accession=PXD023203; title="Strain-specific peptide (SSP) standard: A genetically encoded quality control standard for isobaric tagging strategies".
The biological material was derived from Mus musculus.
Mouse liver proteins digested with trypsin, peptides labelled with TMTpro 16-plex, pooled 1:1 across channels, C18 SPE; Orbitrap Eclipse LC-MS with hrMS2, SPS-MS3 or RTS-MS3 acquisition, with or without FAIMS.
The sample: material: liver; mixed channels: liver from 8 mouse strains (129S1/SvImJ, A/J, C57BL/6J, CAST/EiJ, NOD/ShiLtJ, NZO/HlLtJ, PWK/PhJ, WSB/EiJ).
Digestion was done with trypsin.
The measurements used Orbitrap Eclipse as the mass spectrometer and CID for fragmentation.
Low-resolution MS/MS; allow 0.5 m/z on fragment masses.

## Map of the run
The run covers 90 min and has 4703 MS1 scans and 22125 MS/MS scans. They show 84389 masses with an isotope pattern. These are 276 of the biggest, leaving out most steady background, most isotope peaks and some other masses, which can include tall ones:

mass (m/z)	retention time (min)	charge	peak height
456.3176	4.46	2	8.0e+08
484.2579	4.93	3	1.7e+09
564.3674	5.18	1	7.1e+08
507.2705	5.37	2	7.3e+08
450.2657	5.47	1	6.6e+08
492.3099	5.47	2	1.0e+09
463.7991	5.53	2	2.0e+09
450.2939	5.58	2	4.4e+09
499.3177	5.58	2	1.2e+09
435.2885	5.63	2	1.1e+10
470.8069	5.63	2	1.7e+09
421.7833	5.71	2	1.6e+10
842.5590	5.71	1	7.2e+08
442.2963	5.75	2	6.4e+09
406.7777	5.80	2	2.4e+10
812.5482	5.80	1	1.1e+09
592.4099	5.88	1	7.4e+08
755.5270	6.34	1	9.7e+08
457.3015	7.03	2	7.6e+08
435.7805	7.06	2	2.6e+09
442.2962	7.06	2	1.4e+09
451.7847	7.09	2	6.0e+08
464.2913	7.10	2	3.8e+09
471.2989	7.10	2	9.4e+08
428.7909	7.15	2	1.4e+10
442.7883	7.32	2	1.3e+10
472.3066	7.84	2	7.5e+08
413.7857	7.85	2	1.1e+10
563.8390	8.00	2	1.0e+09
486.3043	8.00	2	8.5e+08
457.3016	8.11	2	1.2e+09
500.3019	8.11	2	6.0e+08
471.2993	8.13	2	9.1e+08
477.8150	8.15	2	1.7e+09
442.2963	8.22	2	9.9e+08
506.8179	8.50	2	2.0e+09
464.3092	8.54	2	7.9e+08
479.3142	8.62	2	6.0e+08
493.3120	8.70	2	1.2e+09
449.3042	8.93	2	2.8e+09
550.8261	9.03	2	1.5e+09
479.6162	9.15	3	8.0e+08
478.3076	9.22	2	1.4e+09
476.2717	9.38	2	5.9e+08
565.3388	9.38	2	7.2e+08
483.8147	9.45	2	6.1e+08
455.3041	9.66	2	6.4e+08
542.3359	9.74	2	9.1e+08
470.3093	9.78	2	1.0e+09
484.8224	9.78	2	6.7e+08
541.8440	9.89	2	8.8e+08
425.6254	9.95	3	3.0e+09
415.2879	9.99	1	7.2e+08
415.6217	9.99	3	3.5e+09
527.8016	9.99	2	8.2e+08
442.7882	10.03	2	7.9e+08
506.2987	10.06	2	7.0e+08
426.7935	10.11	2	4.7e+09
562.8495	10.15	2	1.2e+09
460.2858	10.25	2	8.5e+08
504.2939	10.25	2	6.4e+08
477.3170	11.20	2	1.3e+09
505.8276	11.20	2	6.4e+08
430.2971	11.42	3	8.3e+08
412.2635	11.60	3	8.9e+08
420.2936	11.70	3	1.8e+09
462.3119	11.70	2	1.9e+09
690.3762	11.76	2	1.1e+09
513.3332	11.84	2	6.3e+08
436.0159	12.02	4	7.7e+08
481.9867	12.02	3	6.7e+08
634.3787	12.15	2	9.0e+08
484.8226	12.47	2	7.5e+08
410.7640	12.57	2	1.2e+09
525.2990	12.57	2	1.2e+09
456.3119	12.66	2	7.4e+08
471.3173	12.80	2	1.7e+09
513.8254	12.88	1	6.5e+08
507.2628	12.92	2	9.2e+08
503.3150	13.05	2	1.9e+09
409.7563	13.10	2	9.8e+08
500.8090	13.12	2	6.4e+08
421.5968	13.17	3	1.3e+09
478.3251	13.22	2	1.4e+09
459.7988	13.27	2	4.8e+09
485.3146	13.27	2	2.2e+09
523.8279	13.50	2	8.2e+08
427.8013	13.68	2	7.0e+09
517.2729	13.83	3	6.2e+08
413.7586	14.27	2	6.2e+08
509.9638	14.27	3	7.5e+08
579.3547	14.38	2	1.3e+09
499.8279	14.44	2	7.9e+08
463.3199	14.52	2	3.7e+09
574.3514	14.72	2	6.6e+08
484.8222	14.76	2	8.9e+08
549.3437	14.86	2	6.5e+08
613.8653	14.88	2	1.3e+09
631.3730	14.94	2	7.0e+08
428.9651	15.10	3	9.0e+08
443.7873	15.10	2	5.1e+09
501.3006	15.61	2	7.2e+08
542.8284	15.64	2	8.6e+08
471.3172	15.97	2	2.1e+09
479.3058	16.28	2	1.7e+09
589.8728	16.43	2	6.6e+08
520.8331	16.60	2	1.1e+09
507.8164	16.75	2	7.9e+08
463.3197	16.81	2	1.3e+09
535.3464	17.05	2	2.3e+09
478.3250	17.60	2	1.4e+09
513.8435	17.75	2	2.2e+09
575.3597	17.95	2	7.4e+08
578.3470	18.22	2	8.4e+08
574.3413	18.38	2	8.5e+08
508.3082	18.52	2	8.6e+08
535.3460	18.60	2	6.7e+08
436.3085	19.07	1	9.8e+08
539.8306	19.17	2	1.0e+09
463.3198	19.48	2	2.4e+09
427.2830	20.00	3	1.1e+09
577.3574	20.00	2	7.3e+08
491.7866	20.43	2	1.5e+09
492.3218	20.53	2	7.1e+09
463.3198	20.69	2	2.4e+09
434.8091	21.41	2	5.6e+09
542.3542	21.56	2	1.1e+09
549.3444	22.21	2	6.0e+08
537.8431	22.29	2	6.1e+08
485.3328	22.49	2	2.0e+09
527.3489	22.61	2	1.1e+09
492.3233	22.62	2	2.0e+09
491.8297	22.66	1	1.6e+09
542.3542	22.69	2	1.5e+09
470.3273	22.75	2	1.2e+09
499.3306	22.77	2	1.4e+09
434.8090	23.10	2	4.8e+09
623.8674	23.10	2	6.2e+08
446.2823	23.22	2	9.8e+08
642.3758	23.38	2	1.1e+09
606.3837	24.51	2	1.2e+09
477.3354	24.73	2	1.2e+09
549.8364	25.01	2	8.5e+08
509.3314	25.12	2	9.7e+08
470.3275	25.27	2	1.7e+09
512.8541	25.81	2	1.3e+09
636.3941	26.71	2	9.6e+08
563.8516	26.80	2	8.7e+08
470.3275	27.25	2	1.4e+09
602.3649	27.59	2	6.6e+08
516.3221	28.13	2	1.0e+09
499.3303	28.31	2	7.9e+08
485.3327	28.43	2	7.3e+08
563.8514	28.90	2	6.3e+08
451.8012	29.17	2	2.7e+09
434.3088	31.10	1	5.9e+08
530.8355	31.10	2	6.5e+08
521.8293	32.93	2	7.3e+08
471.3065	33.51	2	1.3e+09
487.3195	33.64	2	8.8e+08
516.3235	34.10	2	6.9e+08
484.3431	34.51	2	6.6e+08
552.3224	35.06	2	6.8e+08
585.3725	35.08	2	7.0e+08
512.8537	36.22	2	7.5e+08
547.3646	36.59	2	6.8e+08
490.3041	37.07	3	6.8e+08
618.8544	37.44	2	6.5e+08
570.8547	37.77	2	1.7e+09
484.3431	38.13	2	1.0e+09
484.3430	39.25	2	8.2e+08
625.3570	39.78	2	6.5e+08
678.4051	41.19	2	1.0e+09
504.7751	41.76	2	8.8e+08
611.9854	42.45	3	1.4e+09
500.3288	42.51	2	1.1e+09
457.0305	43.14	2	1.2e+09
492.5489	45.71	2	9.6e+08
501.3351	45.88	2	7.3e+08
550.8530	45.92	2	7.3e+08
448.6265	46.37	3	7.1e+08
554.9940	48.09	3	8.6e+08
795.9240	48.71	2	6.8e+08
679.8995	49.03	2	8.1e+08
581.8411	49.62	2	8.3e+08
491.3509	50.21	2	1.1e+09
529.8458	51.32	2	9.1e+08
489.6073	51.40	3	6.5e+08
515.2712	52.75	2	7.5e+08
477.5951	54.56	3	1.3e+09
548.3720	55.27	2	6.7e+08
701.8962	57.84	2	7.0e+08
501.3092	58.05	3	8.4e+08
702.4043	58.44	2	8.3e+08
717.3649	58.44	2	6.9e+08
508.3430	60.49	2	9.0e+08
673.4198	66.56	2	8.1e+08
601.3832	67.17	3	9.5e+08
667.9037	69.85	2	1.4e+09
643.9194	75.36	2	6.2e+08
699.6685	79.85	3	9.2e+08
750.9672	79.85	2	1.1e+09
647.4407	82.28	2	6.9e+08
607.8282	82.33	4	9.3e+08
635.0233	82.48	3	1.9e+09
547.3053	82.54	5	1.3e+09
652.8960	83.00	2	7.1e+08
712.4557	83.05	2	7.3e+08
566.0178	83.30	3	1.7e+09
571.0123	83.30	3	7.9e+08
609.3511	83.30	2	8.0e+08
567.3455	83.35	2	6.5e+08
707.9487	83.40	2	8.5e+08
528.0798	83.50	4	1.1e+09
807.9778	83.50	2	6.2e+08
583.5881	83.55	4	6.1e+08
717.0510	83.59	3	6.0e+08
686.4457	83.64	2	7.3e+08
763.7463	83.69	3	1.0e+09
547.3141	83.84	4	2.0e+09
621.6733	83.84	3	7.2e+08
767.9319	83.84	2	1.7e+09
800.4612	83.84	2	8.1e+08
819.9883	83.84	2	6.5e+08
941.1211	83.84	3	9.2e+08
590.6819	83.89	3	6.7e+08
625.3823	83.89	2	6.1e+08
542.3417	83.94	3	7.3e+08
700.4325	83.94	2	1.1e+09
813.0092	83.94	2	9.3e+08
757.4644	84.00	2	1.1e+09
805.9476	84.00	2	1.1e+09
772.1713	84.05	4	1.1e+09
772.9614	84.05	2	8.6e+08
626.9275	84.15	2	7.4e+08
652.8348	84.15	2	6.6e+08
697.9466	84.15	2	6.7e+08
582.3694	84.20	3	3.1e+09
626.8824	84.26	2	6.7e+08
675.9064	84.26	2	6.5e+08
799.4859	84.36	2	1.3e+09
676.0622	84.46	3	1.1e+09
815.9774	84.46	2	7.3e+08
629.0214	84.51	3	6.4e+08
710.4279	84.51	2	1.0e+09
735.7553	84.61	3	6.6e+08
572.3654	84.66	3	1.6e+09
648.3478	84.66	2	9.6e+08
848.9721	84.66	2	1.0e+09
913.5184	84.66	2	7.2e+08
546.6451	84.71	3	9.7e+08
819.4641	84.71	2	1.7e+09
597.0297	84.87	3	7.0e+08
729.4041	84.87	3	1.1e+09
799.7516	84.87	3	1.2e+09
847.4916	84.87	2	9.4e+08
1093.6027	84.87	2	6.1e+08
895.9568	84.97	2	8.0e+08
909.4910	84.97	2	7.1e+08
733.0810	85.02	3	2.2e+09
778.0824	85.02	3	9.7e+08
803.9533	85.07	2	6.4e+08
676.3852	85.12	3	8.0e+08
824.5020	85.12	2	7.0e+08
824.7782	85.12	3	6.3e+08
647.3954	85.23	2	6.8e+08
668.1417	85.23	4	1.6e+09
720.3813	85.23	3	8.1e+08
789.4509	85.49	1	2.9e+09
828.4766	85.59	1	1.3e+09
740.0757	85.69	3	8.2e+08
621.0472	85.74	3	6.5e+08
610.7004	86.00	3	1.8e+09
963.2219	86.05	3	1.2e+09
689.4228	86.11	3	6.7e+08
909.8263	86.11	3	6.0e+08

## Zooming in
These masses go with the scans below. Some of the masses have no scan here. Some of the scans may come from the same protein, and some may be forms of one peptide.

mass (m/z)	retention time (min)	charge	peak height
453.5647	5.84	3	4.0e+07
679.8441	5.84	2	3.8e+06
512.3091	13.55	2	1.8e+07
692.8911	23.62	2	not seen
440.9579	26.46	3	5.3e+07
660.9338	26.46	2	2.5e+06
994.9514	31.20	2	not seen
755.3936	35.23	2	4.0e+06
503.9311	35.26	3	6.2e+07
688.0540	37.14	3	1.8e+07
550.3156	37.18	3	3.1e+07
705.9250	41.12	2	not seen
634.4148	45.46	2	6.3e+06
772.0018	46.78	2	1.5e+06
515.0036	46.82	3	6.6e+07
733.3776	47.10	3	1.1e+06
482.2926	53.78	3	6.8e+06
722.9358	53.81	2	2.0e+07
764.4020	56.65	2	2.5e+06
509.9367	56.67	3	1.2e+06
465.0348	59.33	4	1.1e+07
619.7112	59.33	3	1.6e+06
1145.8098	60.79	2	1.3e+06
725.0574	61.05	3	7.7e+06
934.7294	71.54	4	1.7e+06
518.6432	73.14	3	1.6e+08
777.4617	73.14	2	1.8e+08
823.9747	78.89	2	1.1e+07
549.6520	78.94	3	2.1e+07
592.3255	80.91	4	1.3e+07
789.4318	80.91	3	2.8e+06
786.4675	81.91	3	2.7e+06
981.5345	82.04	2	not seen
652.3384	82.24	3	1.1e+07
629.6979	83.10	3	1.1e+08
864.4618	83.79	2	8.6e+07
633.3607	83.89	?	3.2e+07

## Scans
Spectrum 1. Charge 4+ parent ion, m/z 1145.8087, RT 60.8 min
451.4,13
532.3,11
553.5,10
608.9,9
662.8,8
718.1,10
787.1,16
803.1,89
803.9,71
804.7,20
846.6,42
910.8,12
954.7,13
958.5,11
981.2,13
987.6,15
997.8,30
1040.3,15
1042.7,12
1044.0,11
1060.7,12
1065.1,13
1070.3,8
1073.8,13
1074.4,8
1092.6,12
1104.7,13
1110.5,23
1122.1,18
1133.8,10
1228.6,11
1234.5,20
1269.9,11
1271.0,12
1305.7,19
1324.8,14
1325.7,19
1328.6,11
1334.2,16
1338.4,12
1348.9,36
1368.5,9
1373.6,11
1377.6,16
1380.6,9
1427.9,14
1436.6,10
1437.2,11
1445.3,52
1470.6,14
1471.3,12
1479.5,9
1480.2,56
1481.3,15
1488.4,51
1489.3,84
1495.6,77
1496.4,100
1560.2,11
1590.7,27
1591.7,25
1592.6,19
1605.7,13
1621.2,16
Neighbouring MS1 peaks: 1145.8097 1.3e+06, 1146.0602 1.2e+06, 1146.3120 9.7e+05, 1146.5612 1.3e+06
What each peak is: 451.4 = y1 +K(+304.21) | 803.1 = y12++ | 846.6 = y13++ +S | 910.8 = y14++ +Q | 1495.6 = y25++ | 532.3 = b2 +(+304.21)-NI | 1104.7 = b7 | 1590.7 = b12 | 1380.6 = b23++ | 1488.4 = b25++ +QS | 1305.7 = y9-H2O | 1591.7 = b12 13C
Peptide: (+304.21)-NIQQDNSEAGTQPQVQTDGQQTSQSPPSPELTSEESK(+304.21) as its M+1 isotope (40%)

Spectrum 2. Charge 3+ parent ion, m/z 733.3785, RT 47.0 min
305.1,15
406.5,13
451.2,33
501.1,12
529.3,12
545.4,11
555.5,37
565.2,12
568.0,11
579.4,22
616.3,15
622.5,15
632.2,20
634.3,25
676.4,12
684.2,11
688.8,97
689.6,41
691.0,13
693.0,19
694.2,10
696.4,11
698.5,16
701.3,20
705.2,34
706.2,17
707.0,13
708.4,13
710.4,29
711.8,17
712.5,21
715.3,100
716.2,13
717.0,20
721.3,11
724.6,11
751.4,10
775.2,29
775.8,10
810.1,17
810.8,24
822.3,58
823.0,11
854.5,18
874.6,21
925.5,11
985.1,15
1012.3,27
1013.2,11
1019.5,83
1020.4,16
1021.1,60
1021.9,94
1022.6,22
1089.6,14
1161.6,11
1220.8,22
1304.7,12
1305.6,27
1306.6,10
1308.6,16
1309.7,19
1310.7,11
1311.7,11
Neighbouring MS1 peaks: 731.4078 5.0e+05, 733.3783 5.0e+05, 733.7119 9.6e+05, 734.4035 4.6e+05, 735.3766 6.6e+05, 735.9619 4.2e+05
What each peak is: 451.2 = y1 +K(+304.21) | 579.4 = y2 +Q | 1012.3 = y7 | 555.5 = y8++ +P | 1305.6 = y10 +PV | 688.8 = y11++ +A | 854.5 = y14++ +TDD | 822.3 = b5 | 1089.6 = b8 +APV | 545.4 = b8++ | 874.6 = b15++ | 1013.2 = y7 13C | 1306.6 = y10 13C
Peptide: (+304.21)-ADTDDAPVPAPAGDQK(+304.21) plus a sodium ion in place of a proton (+21.982 Da), site not determined (90%)

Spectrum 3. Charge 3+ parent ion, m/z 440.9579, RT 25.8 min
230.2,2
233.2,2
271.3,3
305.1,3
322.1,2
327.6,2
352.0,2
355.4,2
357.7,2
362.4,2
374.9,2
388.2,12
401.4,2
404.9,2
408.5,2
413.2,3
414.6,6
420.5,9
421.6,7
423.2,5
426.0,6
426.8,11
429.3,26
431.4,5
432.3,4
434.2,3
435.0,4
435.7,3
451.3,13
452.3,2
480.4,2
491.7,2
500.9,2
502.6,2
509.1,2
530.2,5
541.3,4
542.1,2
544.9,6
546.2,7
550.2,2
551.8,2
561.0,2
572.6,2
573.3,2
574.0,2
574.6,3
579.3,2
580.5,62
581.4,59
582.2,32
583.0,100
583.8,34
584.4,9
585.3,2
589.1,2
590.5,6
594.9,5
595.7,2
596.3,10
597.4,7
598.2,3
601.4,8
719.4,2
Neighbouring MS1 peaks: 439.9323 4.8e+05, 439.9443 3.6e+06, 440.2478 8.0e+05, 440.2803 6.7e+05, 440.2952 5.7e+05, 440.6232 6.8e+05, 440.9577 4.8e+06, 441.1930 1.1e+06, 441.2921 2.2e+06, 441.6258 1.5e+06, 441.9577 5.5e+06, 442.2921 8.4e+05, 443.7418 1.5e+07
What each peak is: 451.3 = y1 +K(+304.21) | 530.2 = b3 +(+304.21)-GPA | 601.4 = b4 +A | 426.8 = b6-H2O++ | 452.3 = y1 13C
Peptide: (+304.21)-GPAALRK(+304.21) (95%)

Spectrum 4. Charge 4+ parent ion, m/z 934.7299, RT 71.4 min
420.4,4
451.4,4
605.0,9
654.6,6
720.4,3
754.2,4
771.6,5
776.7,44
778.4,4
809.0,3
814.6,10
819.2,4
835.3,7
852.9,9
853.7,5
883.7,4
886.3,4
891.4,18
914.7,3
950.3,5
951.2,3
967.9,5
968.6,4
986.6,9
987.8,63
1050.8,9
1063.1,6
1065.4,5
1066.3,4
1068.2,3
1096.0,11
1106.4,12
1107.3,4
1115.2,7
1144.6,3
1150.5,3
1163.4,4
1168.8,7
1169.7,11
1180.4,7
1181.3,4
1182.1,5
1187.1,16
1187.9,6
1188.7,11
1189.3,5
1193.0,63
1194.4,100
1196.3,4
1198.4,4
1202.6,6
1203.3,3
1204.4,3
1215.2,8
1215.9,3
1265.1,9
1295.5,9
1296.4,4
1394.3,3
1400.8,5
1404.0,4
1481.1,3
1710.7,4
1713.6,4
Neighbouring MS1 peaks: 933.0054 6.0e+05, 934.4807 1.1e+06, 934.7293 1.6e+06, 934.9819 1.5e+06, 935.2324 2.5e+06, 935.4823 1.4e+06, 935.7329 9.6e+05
What each peak is: 451.4 = y1 +K(+304.21) | 776.7 = y4 +PEV | 605.0 = y5++ +K(+304.21) | 654.6 = y6++ +V | 819.2 = y9++ +EAE | 883.7 = y10++ +E | 814.6 = y13+++ +ENK(+304.21) | 852.9 = y14+++ +D | 891.4 = y15+++ +D | 720.4 = b3 +(+304.21)-DNW | 835.3 = b4 +D | 950.3 = b5 +D | 1065.4 = b6 +D | 1180.4 = b7 +D | 1295.5 = b8 +D | 1050.8 = b12++ | 1115.2 = b13++ +E | 1150.5 = b14++ +A | 1215.2 = b15++ +E | 987.8 = b17+++ +VK(+304.21) | 1096.0 = b20+++ +PEV | 1163.4 = b7-NH3 | 951.2 = b5 13C | 1066.3 = b6 13C | 1181.3 = b7 13C | 1296.4 = b8 13C
Peptide: (+304.21)-DNWDDDDDENK(+304.21)EEAEVK(+304.21)PEVK(+304.21) (99%)

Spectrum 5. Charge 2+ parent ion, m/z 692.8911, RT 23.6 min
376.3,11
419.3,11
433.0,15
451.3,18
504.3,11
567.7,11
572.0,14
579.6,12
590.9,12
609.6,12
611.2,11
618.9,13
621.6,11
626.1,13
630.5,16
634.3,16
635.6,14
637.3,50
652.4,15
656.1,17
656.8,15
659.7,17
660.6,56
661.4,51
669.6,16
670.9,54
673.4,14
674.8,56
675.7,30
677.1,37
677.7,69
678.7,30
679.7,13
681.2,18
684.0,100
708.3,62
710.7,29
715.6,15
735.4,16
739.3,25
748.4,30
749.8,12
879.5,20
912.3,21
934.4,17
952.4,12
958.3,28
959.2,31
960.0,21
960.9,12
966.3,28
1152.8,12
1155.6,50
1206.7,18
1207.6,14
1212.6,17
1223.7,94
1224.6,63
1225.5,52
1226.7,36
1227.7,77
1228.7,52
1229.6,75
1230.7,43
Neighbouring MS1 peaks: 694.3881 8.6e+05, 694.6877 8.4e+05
What each peak is: 451.3 = y1 +K(+304.21) | 748.4 = y4 +APE | 879.5 = y5 +M | 966.3 = y6 +S | 419.3 = b1 +(+304.21)-N | 637.3 = b3 +SM | 708.3 = b4 +A | 934.4 = b6 +PE | 684.0 = precursor-H2O++
Peptide: (+304.21)-NSMAPEK(+304.21) (95%)

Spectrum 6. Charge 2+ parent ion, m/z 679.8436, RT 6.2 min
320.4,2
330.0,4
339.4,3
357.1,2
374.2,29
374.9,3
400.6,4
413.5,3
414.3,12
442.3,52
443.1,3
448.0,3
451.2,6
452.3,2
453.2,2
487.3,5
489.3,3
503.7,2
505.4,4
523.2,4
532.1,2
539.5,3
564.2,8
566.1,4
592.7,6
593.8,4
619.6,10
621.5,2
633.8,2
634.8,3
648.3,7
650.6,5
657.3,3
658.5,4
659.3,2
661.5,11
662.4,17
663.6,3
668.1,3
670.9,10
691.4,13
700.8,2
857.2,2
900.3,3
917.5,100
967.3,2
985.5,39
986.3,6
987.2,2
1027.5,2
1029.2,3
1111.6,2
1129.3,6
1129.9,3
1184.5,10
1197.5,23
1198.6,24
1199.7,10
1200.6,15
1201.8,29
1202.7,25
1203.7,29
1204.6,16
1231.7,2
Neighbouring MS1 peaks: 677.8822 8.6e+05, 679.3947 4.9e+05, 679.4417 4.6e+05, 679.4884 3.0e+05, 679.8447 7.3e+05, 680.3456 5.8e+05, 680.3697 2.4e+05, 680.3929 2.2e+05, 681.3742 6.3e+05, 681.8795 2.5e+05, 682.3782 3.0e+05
What each peak is: 374.2 = y3 +QAR | 489.3 = y4 +D | 691.4 = y6 +MA | 917.5 = y8 +PE | 442.3 = b1 +(+304.21)-H | 985.5 = b6 | 1184.5 = b8 +QA | 900.3 = y8-NH3 | 414.3 = a1 | 670.9 = precursor-H2O++ | 443.1 = b1 13C | 986.3 = b6 13C
Peptide: (+304.21)-HPEMADQAR (99%)

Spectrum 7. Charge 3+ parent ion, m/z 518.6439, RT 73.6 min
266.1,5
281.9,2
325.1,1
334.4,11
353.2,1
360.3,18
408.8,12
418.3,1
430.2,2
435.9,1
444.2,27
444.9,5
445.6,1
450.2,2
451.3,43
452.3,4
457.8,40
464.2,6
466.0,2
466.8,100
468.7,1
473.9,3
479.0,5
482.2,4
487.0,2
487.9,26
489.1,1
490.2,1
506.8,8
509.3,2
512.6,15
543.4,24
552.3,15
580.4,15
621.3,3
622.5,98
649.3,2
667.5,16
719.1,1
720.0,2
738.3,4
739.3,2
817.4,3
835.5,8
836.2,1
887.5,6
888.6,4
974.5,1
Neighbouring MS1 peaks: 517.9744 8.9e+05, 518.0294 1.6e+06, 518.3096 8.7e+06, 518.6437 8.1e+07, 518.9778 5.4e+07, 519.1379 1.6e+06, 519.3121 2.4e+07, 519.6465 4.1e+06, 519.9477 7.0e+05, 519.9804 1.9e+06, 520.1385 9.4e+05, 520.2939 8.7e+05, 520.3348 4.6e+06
What each peak is: 451.3 = y1 +K(+304.21) | 580.4 = y2 +E | 667.5 = y3 +S | 334.4 = y3++ | 738.3 = y4 +A | 835.5 = y5 +P | 466.8 = y6++ +P | 509.3 = b2 +(+304.21)-GF | 622.5 = b3 +L | 360.3 = b4++ +P | 408.8 = b5++ +P | 887.5 = b6 +A | 444.2 = b6++ | 487.9 = b7++ +S | 552.3 = b8++ +E | 649.3 = y3-H2O | 457.8 = y6-H2O++ | 543.4 = b8-H2O++ | 512.6 = precursor-H2O+++ | 452.3 = y1 13C | 739.3 = y4 13C | 888.6 = b6 13C
Peptide: (+304.21)-GFLPPASEK(+304.21) (99%)

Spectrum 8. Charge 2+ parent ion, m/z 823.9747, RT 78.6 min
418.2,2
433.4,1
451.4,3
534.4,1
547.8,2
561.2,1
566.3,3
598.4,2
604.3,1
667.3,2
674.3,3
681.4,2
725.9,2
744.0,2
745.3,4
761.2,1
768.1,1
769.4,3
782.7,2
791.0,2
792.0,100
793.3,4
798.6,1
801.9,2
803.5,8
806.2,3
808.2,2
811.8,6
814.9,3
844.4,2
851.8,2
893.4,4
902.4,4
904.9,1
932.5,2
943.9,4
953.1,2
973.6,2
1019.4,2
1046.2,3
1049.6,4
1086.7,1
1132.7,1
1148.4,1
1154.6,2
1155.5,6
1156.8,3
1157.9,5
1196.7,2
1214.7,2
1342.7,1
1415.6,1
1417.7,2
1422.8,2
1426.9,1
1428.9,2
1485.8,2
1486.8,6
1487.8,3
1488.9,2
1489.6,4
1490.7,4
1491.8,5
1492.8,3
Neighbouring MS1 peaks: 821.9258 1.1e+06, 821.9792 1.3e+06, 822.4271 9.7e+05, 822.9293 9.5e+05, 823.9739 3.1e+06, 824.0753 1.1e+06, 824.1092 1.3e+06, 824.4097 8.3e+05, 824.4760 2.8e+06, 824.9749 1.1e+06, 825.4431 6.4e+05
What each peak is: 451.4 = y1 +K(+304.21) | 745.3 = y3 +FM(+15.99) | 844.4 = y4 +V | 973.6 = y5 +E | 674.3 = b3 +(+304.21)-QQL | 803.5 = b4 +E | 902.4 = b5 +V | 1049.6 = b6 +F | 814.9 = precursor-H2O++
Peptide: (+304.21)-QQLEVFM(+15.99)K(+304.21) (90%)

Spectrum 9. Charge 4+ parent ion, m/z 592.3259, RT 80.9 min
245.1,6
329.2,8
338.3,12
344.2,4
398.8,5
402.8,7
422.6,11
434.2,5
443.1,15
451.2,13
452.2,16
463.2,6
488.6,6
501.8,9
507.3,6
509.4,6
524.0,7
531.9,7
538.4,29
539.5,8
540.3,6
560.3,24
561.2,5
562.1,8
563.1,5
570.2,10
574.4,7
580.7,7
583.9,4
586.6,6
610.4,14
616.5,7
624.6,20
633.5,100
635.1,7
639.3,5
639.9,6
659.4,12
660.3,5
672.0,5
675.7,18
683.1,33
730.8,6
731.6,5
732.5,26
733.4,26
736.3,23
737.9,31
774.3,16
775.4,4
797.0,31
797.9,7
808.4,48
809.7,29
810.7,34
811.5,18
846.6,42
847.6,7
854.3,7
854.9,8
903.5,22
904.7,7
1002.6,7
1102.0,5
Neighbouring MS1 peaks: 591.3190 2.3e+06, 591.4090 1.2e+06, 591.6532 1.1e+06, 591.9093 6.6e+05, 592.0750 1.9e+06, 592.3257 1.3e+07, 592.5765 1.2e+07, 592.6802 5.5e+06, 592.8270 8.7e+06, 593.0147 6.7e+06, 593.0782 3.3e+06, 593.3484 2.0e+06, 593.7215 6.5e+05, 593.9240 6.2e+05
What each peak is: 451.2 = y1 +K(+304.21) | 538.4 = y2 +S | 338.3 = y3++ +H | 633.5 = y8++ | 422.6 = y8+++ | 683.1 = y9++ +V | 732.5 = y10++ +V | 854.3 = y12++ +DE | 570.2 = y12+++ | 560.3 = b3 +(+304.21)-VGV | 659.4 = b4 +V | 903.5 = b6 +DE | 1002.6 = b7 +V | 501.8 = b7++ | 675.7 = b10++ +VPE(+21.98) | 846.6 = b13++ +DQV | 452.2 = b6++ or y5++ | 774.3 = y4 or b5 | 797.0 = y11++ or b12++ | 539.5 = y2 13C | 561.2 = b3 13C | 660.3 = b4 13C | 904.7 = b6 13C
Peptide: (+304.21)-VGVVDEVVPEDQVHSK(+304.21) plus a sodium ion in place of a proton (+21.982 Da), site not determined (90%)

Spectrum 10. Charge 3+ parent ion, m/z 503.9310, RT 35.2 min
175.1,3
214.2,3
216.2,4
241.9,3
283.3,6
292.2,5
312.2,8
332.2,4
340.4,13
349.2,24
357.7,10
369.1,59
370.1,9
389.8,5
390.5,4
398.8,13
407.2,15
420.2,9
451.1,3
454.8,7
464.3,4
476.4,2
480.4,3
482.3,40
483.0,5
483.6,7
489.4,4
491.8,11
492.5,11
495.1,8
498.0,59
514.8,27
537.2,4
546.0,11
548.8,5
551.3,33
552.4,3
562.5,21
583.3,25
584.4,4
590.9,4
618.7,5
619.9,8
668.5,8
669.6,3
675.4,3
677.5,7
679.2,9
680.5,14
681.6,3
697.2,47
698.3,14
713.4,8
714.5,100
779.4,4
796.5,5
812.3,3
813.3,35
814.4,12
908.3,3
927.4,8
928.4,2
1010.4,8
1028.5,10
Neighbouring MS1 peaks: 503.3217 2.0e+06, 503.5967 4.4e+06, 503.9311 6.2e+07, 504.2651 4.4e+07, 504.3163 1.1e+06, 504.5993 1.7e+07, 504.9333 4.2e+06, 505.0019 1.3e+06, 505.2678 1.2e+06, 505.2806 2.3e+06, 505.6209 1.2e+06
What each peak is: 175.1 = y1 +R | 312.2 = y2 +H | 369.1 = y3 +G | 482.3 = y4 +I | 583.3 = y5 +T | 292.2 = y5++ | 697.2 = y6 +N | 349.2 = y6++ | 796.5 = y7 +V | 398.8 = y7++ | 480.4 = y8++ +Y | 546.0 = y9++ +M | 420.2 = b1 +(+304.21)-D | 551.3 = b2 +M | 714.5 = b3 +Y | 357.7 = b3++ | 813.3 = b4 +V | 407.2 = b4++ | 927.4 = b5 +N | 1028.5 = b6 +T | 514.8 = b6++ | 668.5 = b9++ +IGH | 340.4 = y6-H2O++ | 779.4 = y7-NH3 | 1010.4 = b6-H2O | 562.5 = b7-H2O++ | 590.9 = b8-H2O++ | 498.0 = precursor-H2O+++ | 370.1 = y3 13C | 552.4 = b2 13C | 584.4 = y5 13C | 698.3 = y6 13C | 814.4 = b4 13C | 928.4 = b5 13C
Peptide: (+304.21)-DMYVNTIGHR (99%)

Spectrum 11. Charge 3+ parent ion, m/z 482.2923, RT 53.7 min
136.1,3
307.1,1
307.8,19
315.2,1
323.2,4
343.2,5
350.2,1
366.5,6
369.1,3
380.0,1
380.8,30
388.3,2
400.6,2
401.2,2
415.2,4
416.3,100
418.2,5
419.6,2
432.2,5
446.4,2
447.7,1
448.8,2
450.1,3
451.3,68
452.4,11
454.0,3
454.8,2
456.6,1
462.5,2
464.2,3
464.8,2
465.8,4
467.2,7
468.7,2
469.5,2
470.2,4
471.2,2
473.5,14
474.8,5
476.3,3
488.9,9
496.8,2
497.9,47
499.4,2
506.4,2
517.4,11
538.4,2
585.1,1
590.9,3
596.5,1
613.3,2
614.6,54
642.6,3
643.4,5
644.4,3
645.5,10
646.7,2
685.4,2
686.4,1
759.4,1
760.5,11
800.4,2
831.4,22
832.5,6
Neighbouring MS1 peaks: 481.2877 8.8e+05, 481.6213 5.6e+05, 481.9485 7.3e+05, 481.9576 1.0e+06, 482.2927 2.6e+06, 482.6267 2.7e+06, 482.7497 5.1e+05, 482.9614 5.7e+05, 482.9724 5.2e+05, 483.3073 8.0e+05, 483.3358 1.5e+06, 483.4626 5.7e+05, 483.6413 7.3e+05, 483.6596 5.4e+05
What each peak is: 451.3 = y1 +K(+304.21) | 614.6 = y2 +Y | 307.8 = y2++ | 685.4 = y3 +A | 800.4 = y4 +D | 464.8 = y5++ +Q | 418.2 = b1 +(+304.21)-I | 517.4 = b2 +V | 645.5 = b3 +Q | 760.5 = b4 +D | 380.8 = b4++ | 831.4 = b5 +A | 416.3 = b5++ | 497.9 = b6++ +Y | 499.4 = b2-H2O | 488.9 = b6-H2O++ | 136.1 = immonium Y | 452.4 = y1 13C | 646.7 = b3 13C | 832.5 = b5 13C
Peptide: (+304.21)-IVQDAYK(+304.21) (99%)

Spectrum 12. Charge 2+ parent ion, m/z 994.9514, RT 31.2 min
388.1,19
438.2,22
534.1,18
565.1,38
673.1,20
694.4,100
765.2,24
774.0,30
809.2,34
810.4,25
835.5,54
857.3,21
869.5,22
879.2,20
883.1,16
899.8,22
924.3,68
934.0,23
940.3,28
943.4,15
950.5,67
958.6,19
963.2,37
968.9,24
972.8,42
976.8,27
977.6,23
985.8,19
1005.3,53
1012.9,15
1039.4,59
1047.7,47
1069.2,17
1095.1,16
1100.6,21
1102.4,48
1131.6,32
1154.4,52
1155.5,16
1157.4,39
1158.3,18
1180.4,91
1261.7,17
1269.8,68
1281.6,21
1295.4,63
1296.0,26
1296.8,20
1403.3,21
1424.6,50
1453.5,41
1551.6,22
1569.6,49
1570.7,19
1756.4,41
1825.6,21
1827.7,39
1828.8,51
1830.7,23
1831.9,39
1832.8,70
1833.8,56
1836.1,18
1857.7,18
Against scan 4, the neutral mass is about 1747.00 Da lighter. Shared peaks include scan 4's b4, b5, b7 and b8.
What each peak is: 565.1 = y2 +NK(+304.21) | 694.4 = y3 +E | 809.2 = y4 +D | 924.3 = y5 +D | 1039.4 = y6 +D | 1154.4 = y7 +D | 1269.8 = y8 +D | 1569.6 = y10 +NW | 534.1 = b2 +(+304.21)-DN | 835.5 = b4 +WD | 950.5 = b5 +D | 1180.4 = b7 +DD | 1295.4 = b8 +D | 1424.6 = b9 +E | 1551.6 = y10-H2O | 985.8 = precursor-H2O++ | 1155.5 = y7 13C | 1570.7 = y10 13C
Peptide: (+304.21)-DNWDDDDDENK(+304.21) (99%)

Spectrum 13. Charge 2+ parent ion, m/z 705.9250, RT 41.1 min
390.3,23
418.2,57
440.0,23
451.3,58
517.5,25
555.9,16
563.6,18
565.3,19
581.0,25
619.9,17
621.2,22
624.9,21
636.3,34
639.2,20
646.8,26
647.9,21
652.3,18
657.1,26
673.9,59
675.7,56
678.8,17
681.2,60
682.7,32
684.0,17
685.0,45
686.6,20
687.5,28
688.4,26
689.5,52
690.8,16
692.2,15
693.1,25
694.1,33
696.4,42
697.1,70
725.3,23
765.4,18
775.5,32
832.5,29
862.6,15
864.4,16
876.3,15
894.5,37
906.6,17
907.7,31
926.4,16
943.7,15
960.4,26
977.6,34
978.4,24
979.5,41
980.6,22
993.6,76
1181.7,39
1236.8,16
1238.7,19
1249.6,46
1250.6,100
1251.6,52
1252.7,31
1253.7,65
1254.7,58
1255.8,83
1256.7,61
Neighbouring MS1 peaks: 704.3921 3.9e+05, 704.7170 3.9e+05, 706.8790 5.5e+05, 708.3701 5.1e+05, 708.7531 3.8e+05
What each peak is: 451.3 = y1 +K(+304.21) | 565.3 = y2 +N | 636.3 = y3 +A | 765.4 = y4 +E | 894.5 = y5 +E | 993.6 = y6 +V | 418.2 = b1 +(+304.21)-I | 517.5 = b2 +V | 775.5 = b4 +EE | 960.4 = b6 +AN | 390.3 = a1 | 697.1 = precursor-H2O++
Peptide: (+304.21)-IVEEANK(+304.21) (99%)

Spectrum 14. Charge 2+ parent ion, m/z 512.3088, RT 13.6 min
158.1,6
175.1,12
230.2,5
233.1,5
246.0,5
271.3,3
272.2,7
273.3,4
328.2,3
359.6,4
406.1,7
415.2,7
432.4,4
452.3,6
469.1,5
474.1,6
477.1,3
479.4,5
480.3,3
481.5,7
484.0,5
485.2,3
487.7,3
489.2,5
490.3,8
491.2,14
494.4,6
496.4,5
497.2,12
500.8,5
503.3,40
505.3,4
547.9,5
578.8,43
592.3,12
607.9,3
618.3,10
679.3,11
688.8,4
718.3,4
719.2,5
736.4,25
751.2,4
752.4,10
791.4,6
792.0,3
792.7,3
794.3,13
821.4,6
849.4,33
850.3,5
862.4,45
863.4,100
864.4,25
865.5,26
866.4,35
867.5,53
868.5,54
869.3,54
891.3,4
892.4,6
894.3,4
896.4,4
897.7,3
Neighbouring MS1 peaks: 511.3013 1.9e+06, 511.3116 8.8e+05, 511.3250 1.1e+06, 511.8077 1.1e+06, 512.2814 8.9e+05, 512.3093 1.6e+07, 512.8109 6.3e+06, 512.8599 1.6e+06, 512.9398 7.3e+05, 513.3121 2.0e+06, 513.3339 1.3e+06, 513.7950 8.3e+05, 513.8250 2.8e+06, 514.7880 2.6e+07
What each peak is: 175.1 = y1 +R | 618.3 = y6 | 406.1 = b1 +(+304.21)-T | 505.3 = b2 +V | 592.3 = b3 +S | 679.3 = b4 +S | 736.4 = b5 +G | 849.4 = b6 +L | 158.1 = y1-NH3 | 415.2 = y4-NH3 | 718.3 = b5-H2O | 503.3 = precursor-H2O++ | 850.3 = b6 13C
Peptide: (+304.21)-TVSSGLR (95%)

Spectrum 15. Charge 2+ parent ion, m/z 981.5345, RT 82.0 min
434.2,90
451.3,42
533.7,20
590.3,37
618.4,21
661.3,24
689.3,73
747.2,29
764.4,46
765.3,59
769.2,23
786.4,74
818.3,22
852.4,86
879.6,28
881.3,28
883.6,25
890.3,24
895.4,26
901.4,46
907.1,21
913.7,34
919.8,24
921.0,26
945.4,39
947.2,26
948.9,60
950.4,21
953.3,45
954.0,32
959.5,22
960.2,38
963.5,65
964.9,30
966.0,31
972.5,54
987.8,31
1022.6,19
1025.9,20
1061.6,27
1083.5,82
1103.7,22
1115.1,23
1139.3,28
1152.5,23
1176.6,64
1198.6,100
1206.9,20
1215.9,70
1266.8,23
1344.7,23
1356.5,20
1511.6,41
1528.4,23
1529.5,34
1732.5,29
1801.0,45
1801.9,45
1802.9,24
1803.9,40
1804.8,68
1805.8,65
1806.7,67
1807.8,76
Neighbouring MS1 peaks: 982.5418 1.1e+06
What each peak is: 451.3 = y1 +K(+304.21) | 764.4 = y4 +SIL | 879.6 = y5 +D | 1215.9 = y8 +AQD(+21.98) | 1344.7 = y9 +E | 765.3 = y11++ +LA | 434.2 = b1 +(+304.21)-E | 618.4 = b3 +LA | 747.2 = b4 +E | 818.3 = b5 +A | 1083.5 = b7 +QD(+21.98) | 1198.6 = b8 +D | 1511.6 = b11 +SIL | 590.3 = a3 | 972.5 = precursor-H2O++
Peptide: (+304.21)-ELAEAQDDSILK(+304.21), carrying a sodium ion in place of a proton (+21.982 Da) at an undetermined site (90%)

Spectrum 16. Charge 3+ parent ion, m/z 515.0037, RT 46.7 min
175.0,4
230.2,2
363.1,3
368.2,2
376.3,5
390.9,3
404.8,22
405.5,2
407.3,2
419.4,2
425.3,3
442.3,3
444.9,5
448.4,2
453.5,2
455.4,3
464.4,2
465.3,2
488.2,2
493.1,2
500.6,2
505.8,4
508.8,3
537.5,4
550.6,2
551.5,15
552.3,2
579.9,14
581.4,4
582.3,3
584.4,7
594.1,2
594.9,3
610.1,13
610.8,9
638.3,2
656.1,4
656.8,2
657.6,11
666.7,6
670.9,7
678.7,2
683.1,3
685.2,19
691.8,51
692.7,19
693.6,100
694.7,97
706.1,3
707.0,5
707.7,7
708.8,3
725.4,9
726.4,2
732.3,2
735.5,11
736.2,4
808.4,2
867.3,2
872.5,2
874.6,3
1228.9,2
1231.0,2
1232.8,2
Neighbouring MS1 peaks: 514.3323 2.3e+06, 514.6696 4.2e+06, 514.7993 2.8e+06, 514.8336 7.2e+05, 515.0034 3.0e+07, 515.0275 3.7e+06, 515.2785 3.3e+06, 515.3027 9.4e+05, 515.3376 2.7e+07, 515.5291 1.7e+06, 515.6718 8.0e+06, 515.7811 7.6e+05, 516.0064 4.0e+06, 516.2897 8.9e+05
What each peak is: 175.0 = y1 +R | 442.3 = y4 +GPL | 735.5 = y7 +PPV | 584.4 = y8++ +K(+304.21) | 376.3 = b1 +(+304.21)-A | 404.8 = b2++ +K(+304.21) | 453.5 = b3++ +P | 551.5 = b5++ +PV | 579.9 = b6++ +G | 685.2 = b8++ +PL | 425.3 = y4-NH3
Peptide: (+304.21)-AK(+304.21)PPVGPLR (99%)

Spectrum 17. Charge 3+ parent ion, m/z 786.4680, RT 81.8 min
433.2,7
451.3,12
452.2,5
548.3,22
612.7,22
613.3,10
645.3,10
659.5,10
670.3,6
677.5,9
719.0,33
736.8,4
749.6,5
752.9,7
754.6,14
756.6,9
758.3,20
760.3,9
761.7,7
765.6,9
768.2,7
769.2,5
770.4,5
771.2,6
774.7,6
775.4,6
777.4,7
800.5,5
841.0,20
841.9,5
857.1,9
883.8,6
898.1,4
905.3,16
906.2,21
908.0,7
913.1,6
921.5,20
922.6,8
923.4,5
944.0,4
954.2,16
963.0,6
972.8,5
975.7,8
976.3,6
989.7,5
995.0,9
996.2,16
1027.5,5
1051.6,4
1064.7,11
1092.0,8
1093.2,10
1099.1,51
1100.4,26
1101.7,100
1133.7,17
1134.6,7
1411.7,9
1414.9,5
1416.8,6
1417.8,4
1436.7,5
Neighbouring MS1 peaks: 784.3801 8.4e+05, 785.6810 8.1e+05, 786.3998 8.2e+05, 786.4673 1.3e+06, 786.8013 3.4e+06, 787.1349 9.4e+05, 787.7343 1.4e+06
What each peak is: 451.3 = y1 +K(+304.21) | 548.3 = y2 +P | 677.5 = y3 +E | 670.3 = y6++ +DK(+304.21)D | 1436.7 = y7 +P | 719.0 = y7++ | 800.5 = y8++ +Y | 857.1 = y9++ +L | 963.0 = y11++ +IV | 645.3 = b3 +(+304.21)-QIV | 758.3 = b4 +L | 921.5 = b5 +Y | 1133.7 = b7 +PD | 841.0 = b9++ +K(+304.21)D | 905.3 = b10++ +E | 659.5 = y3-H2O | 775.4 = y4-NH3 | 954.2 = b11++ or y11-H2O++ | 452.2 = y1 13C | 922.6 = b5 13C | 1134.6 = b7 13C
Peptide: (+304.21)-QIVLYPDK(+304.21)DEPK(+304.21) (99%)

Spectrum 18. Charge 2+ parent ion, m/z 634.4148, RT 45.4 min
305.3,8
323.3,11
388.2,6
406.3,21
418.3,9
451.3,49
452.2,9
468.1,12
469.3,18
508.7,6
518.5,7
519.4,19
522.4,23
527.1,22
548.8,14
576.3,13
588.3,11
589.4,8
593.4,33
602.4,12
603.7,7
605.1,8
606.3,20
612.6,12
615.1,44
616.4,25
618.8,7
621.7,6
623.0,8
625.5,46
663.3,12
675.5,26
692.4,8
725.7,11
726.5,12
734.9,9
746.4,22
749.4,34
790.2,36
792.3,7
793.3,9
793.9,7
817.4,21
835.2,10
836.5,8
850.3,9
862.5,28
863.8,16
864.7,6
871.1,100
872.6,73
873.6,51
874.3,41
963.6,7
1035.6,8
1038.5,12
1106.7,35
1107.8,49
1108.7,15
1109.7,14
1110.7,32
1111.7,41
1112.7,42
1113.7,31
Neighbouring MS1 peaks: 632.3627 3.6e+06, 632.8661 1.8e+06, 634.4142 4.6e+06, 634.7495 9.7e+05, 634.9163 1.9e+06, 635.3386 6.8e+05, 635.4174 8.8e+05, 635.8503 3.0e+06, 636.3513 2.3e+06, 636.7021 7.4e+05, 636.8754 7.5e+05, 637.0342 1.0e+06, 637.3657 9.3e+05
What each peak is: 451.3 = y1 +K(+304.21) | 522.4 = y2 +A | 593.4 = y3 +A | 692.4 = y4 +V | 749.4 = y5 +G | 862.5 = y6 +I | 406.3 = b1 +(+304.21)-T | 519.4 = b2 +I | 576.3 = b3 +G | 675.5 = b4 +V | 746.4 = b5 +A | 817.4 = b6 +A | 625.5 = precursor-H2O++ | 452.2 = y1 13C
Peptide: (+304.21)-TIGVAAK(+304.21) (99%)

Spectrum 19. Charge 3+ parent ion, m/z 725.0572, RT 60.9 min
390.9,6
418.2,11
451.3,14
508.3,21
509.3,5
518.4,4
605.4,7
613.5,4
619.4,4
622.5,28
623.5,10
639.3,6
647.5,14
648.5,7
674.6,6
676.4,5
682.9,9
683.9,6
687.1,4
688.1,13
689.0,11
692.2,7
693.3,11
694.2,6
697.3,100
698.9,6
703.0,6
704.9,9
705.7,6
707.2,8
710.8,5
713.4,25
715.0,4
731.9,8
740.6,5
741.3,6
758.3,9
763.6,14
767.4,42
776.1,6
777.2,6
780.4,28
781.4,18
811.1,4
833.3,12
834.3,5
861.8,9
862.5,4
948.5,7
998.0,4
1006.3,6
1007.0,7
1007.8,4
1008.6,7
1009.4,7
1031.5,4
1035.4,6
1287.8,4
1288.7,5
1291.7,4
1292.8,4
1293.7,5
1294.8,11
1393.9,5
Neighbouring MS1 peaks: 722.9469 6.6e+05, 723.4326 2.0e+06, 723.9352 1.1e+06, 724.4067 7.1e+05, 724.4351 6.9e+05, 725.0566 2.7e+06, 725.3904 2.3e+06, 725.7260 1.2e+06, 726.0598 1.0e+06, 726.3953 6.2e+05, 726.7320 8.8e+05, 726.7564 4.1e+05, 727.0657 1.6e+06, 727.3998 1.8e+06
What each peak is: 451.3 = y1 +K(+304.21) | 508.3 = y2 +G | 622.5 = y3 +N | 693.3 = y4 +A | 780.4 = y5 +S | 613.5 = y10++ | 418.2 = b1 +(+304.21)-I | 948.5 = b6 | 1035.4 = b7 +S | 619.4 = b9++ +SN(+0.98) | 647.5 = b10++ +G | 697.3 = b11++ +V | 833.3 = b14++ +SAN | 861.8 = b15++ +G | 676.4 = y4-NH3 | 731.9 = b12-H2O++ | 767.4 = b13-H2O++ | 509.3 = y2 13C | 623.5 = y3 13C | 694.2 = y4 13C | 781.4 = y5 13C
Peptide: (+304.21)-ISLSNESSN(+0.98)GVSANGK(+304.21) (95%)

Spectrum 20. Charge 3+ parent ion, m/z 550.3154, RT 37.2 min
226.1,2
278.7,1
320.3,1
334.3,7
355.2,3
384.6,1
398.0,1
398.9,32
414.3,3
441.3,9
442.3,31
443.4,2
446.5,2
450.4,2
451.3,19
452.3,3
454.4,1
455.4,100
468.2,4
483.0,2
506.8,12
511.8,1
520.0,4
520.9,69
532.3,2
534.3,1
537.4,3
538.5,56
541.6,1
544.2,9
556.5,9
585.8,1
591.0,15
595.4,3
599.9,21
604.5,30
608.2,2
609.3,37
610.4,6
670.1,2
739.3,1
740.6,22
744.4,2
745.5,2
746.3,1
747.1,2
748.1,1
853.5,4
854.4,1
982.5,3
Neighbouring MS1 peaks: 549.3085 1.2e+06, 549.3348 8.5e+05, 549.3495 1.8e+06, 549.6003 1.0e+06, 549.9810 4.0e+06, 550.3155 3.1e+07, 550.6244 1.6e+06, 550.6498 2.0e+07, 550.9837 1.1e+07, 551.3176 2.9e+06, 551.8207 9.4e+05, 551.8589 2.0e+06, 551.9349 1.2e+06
What each peak is: 451.3 = y1 +K(+304.21) | 538.5 = y2 +S | 609.3 = y3 +A | 853.5 = y5 +LM | 982.5 = y6 +E | 604.5 = y8++ +PQ | 442.3 = b1 +(+304.21)-H | 334.3 = b3++ +PQ | 398.9 = b4++ +E | 455.4 = b5++ +L | 520.9 = b6++ +M | 556.5 = b7++ +A | 599.9 = b8++ +S | 483.0 = y6-H2O++ | 595.4 = y8-H2O++ | 591.0 = b8-H2O++ | 414.3 = a1 | 544.2 = precursor-H2O+++ | 443.4 = b1 13C | 452.3 = y1 13C | 610.4 = y3 13C | 854.4 = y5 13C
Peptide: (+304.21)-HPQELMASK(+304.21) (99%)

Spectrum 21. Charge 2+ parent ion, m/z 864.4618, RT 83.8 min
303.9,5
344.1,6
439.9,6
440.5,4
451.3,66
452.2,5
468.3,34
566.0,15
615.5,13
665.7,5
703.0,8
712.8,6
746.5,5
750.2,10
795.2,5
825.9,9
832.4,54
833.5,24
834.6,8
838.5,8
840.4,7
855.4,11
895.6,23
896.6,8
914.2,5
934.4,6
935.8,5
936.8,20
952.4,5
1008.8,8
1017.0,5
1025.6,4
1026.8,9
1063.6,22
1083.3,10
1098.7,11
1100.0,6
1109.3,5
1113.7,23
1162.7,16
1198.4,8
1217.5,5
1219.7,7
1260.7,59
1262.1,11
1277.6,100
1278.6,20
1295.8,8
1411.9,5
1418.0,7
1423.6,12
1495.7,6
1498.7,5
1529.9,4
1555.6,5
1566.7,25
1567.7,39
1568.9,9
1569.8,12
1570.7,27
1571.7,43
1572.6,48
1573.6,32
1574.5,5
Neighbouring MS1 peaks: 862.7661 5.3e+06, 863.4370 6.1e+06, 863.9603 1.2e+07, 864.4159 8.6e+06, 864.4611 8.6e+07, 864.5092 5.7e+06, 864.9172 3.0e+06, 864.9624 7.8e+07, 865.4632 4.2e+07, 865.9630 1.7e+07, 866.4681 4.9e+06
What each peak is: 451.3 = y1 +K(+304.21) | 665.7 = y3 +VD | 895.6 = y5 +TE | 1113.7 = y7 +SM | 1260.7 = y8 +F | 468.3 = b1 +(+304.21)-Y | 615.5 = b2 +F | 833.5 = b4 +SM | 934.4 = b5 +T | 1063.6 = b6 +E | 1162.7 = b7 +V | 1277.6 = b8 +D | 855.4 = precursor-H2O++ | 452.2 = y1 13C | 834.6 = b4 13C | 896.6 = y5 13C | 1278.6 = b8 13C
Peptide: (+304.21)-YFSMTEVDK(+304.21) (99%)

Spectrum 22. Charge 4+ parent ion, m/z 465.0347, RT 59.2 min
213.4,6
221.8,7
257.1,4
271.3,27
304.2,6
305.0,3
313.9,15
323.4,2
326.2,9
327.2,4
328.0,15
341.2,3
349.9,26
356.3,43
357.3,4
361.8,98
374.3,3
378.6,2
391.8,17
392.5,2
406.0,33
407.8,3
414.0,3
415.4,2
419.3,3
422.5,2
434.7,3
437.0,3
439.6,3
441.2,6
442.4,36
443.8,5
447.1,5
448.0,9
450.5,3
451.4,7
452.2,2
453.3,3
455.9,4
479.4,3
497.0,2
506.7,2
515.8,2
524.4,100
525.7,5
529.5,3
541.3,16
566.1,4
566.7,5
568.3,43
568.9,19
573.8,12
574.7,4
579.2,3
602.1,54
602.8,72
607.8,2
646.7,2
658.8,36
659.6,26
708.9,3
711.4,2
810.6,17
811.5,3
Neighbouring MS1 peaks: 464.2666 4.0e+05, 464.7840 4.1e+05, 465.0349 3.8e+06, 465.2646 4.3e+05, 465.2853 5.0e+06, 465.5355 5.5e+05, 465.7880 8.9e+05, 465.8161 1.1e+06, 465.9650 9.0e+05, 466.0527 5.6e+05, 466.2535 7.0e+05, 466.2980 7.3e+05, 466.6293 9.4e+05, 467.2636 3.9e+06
What each peak is: 451.4 = y1 +K(+304.21) | 361.8 = y3++ +DR | 524.4 = y6++ +PLD | 349.9 = y6+++ | 573.8 = y7++ +V | 602.8 = y8++ +G | 658.8 = y9++ +L | 442.4 = b1 +(+304.21)-H | 541.3 = b2 +V | 271.3 = b2++ | 328.0 = b3++ +L | 711.4 = b4 +G | 356.3 = b4++ | 810.6 = b5 +V | 406.0 = b5++ | 568.3 = b8++ +PLD | 811.5 = b5 13C
Peptide: (+304.21)-HVLGVPLDDRK(+304.21) (99%)

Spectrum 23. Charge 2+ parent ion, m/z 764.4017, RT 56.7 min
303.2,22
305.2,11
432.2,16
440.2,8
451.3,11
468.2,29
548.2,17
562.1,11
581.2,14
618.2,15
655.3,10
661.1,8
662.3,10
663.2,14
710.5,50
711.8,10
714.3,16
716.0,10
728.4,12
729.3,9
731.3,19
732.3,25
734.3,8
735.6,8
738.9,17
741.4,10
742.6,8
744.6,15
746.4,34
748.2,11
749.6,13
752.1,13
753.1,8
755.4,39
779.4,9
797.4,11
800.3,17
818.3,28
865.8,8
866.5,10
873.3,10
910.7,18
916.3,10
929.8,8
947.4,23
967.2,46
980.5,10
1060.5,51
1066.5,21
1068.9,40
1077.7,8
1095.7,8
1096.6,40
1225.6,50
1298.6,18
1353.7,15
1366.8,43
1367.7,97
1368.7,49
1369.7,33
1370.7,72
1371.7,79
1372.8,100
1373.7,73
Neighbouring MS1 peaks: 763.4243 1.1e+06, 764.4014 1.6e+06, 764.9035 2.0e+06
What each peak is: 303.2 = y2 +QR | 432.2 = y3 +E | 618.2 = y5 +GE | 731.3 = y6 +L | 818.3 = y7 +S | 947.4 = y8 +E | 1060.5 = y9 +L | 468.2 = b1 +(+304.21)-Y | 581.2 = b2 +L | 710.5 = b3 +E | 797.4 = b4 +S | 910.7 = b5 +L | 1096.6 = b7 +GE | 1225.6 = b8 +E | 1353.7 = b9 +Q | 714.3 = y6-NH3 | 800.3 = y7-H2O | 779.4 = b4-H2O | 440.2 = a1 | 755.4 = precursor-H2O++
Peptide: (+304.21)-YLESLGEEQR (99%)

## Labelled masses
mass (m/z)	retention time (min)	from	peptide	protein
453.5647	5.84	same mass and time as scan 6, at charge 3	(+304.21)-HPEMADQAR	Cyp2d10 (or a close relative)
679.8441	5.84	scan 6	(+304.21)-HPEMADQAR	Cyp2d10 (or a close relative)
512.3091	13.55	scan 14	(+304.21)-TVSSGLR	Aadat
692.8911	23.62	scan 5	(+304.21)-NSMAPEK(+304.21)	Hmox2
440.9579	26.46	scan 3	(+304.21)-GPAALRK(+304.21)	Arg1
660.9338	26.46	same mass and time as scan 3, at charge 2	(+304.21)-GPAALRK(+304.21)	Arg1
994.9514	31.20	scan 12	(+304.21)-DNWDDDDDENK(+304.21)	Eif3j1 (or a close relative)
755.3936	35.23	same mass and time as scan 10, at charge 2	(+304.21)-DMYVNTIGHR	Eci1
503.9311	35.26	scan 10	(+304.21)-DMYVNTIGHR	Eci1
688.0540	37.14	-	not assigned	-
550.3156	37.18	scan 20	(+304.21)-HPQELMASK(+304.21)	Ces2e
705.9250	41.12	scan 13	(+304.21)-IVEEANK(+304.21)	Hmox2
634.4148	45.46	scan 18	(+304.21)-TIGVAAK(+304.21)	Hsph1
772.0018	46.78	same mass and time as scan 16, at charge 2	(+304.21)-AK(+304.21)PPVGPLR	Ces2e (or a close relative)
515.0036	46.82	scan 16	(+304.21)-AK(+304.21)PPVGPLR	Ces2e (or a close relative)
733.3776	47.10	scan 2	(+304.21)-ADTDDAPVPAPAGDQK(+304.21) with a sodium ion in place of a proton (+21.982 Da); the site is not settled	Nucb1
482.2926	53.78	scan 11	(+304.21)-IVQDAYK(+304.21)	Me1
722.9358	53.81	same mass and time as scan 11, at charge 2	(+304.21)-IVQDAYK(+304.21)	Me1
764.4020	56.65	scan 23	(+304.21)-YLESLGEEQR	Nucb1
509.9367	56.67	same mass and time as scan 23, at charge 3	(+304.21)-YLESLGEEQR	Nucb1
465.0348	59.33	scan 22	(+304.21)-HVLGVPLDDRK(+304.21)	Slc2a2
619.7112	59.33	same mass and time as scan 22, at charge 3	(+304.21)-HVLGVPLDDRK(+304.21)	Slc2a2
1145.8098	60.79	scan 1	(+304.21)-NIQQDNSEAGTQPQVQTDGQQTSQSPPSPELTSEESK(+304.21) as its M+1 isotope (only a guess)	Hsph1, if the peptide is right
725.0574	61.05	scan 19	(+304.21)-ISLSNESSN(+0.98)GVSANGK(+304.21)	Pygl
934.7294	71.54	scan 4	(+304.21)-DNWDDDDDENK(+304.21)EEAEVK(+304.21)PEVK(+304.21)	Eif3j1 (or a close relative)
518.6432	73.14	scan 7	(+304.21)-GFLPPASEK(+304.21)	Bhmt (or a close relative)
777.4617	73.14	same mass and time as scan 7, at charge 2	(+304.21)-GFLPPASEK(+304.21)	Bhmt (or a close relative)
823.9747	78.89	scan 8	(+304.21)-QQLEVFM(+15.99)K(+304.21)	Bhmt
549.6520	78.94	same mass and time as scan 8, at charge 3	(+304.21)-QQLEVFM(+15.99)K(+304.21)	Bhmt
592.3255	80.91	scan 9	(+304.21)-VGVVDEVVPEDQVHSK(+304.21) plus a sodium ion in place of a proton (+21.982 Da), site not determined	Eci1
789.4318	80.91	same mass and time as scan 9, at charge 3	(+304.21)-VGVVDEVVPEDQVHSK(+304.21), carrying a sodium ion in place of a proton (+21.982 Da) at an undetermined site	Eci1
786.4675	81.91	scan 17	(+304.21)-QIVLYPDK(+304.21)DEPK(+304.21)	Apob
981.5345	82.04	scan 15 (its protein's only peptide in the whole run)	(+304.21)-ELAEAQDDSILK(+304.21) plus a sodium ion in place of a proton (+21.982 Da), site not determined	Atp5me (rests on one peptide)
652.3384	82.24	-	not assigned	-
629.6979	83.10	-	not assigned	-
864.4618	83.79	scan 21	(+304.21)-YFSMTEVDK(+304.21)	Arg1
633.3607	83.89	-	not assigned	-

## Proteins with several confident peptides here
- Scans 2 and 23: 2 peptides of Nucleobindin-1 (Nucb1, Q02819). These scans cover residues 189-198 and 420-435 of its 459 residues.
- Scans 3 and 21: 2 peptides of Arginase-1 (Arg1, Q61176). These scans cover residues 27-33 and 197-205 of its 323 residues.
- Scans 4 and 12: 2 peptides of Eukaryotic translation initiation factor 3 subunit J-A (Eif3j1, Q3UGC7). These scans cover residues 53-73 of its 261 residues. Each could also come from a close relative.
- Scans 5 and 13: 2 peptides of Heme oxygenase 2 (Hmox2, O70252). These scans cover residues 17-23 and 218-224 of its 315 residues.
- Scans 7 and 8: 2 peptides of Betaine--homocysteine S-methyltransferase 1 (Bhmt, O35490). These scans cover residues 143-150 and 319-327 of its 407 residues. 1 of the peptides could also come from a close relative.
- Scans 9 and 10: 2 peptides of Enoyl-CoA delta isomerase 1, mitochondrial (Eci1, P42125). These scans cover residues 178-187 and 207-222 of its 289 residues.
- Scans 16 and 20: 2 peptides of Pyrethroid hydrolase Ces2e (Ces2e, Q8BK48). These scans cover residues 64-72 and 322-330 of its 559 residues. 1 of the peptides could also come from a close relative.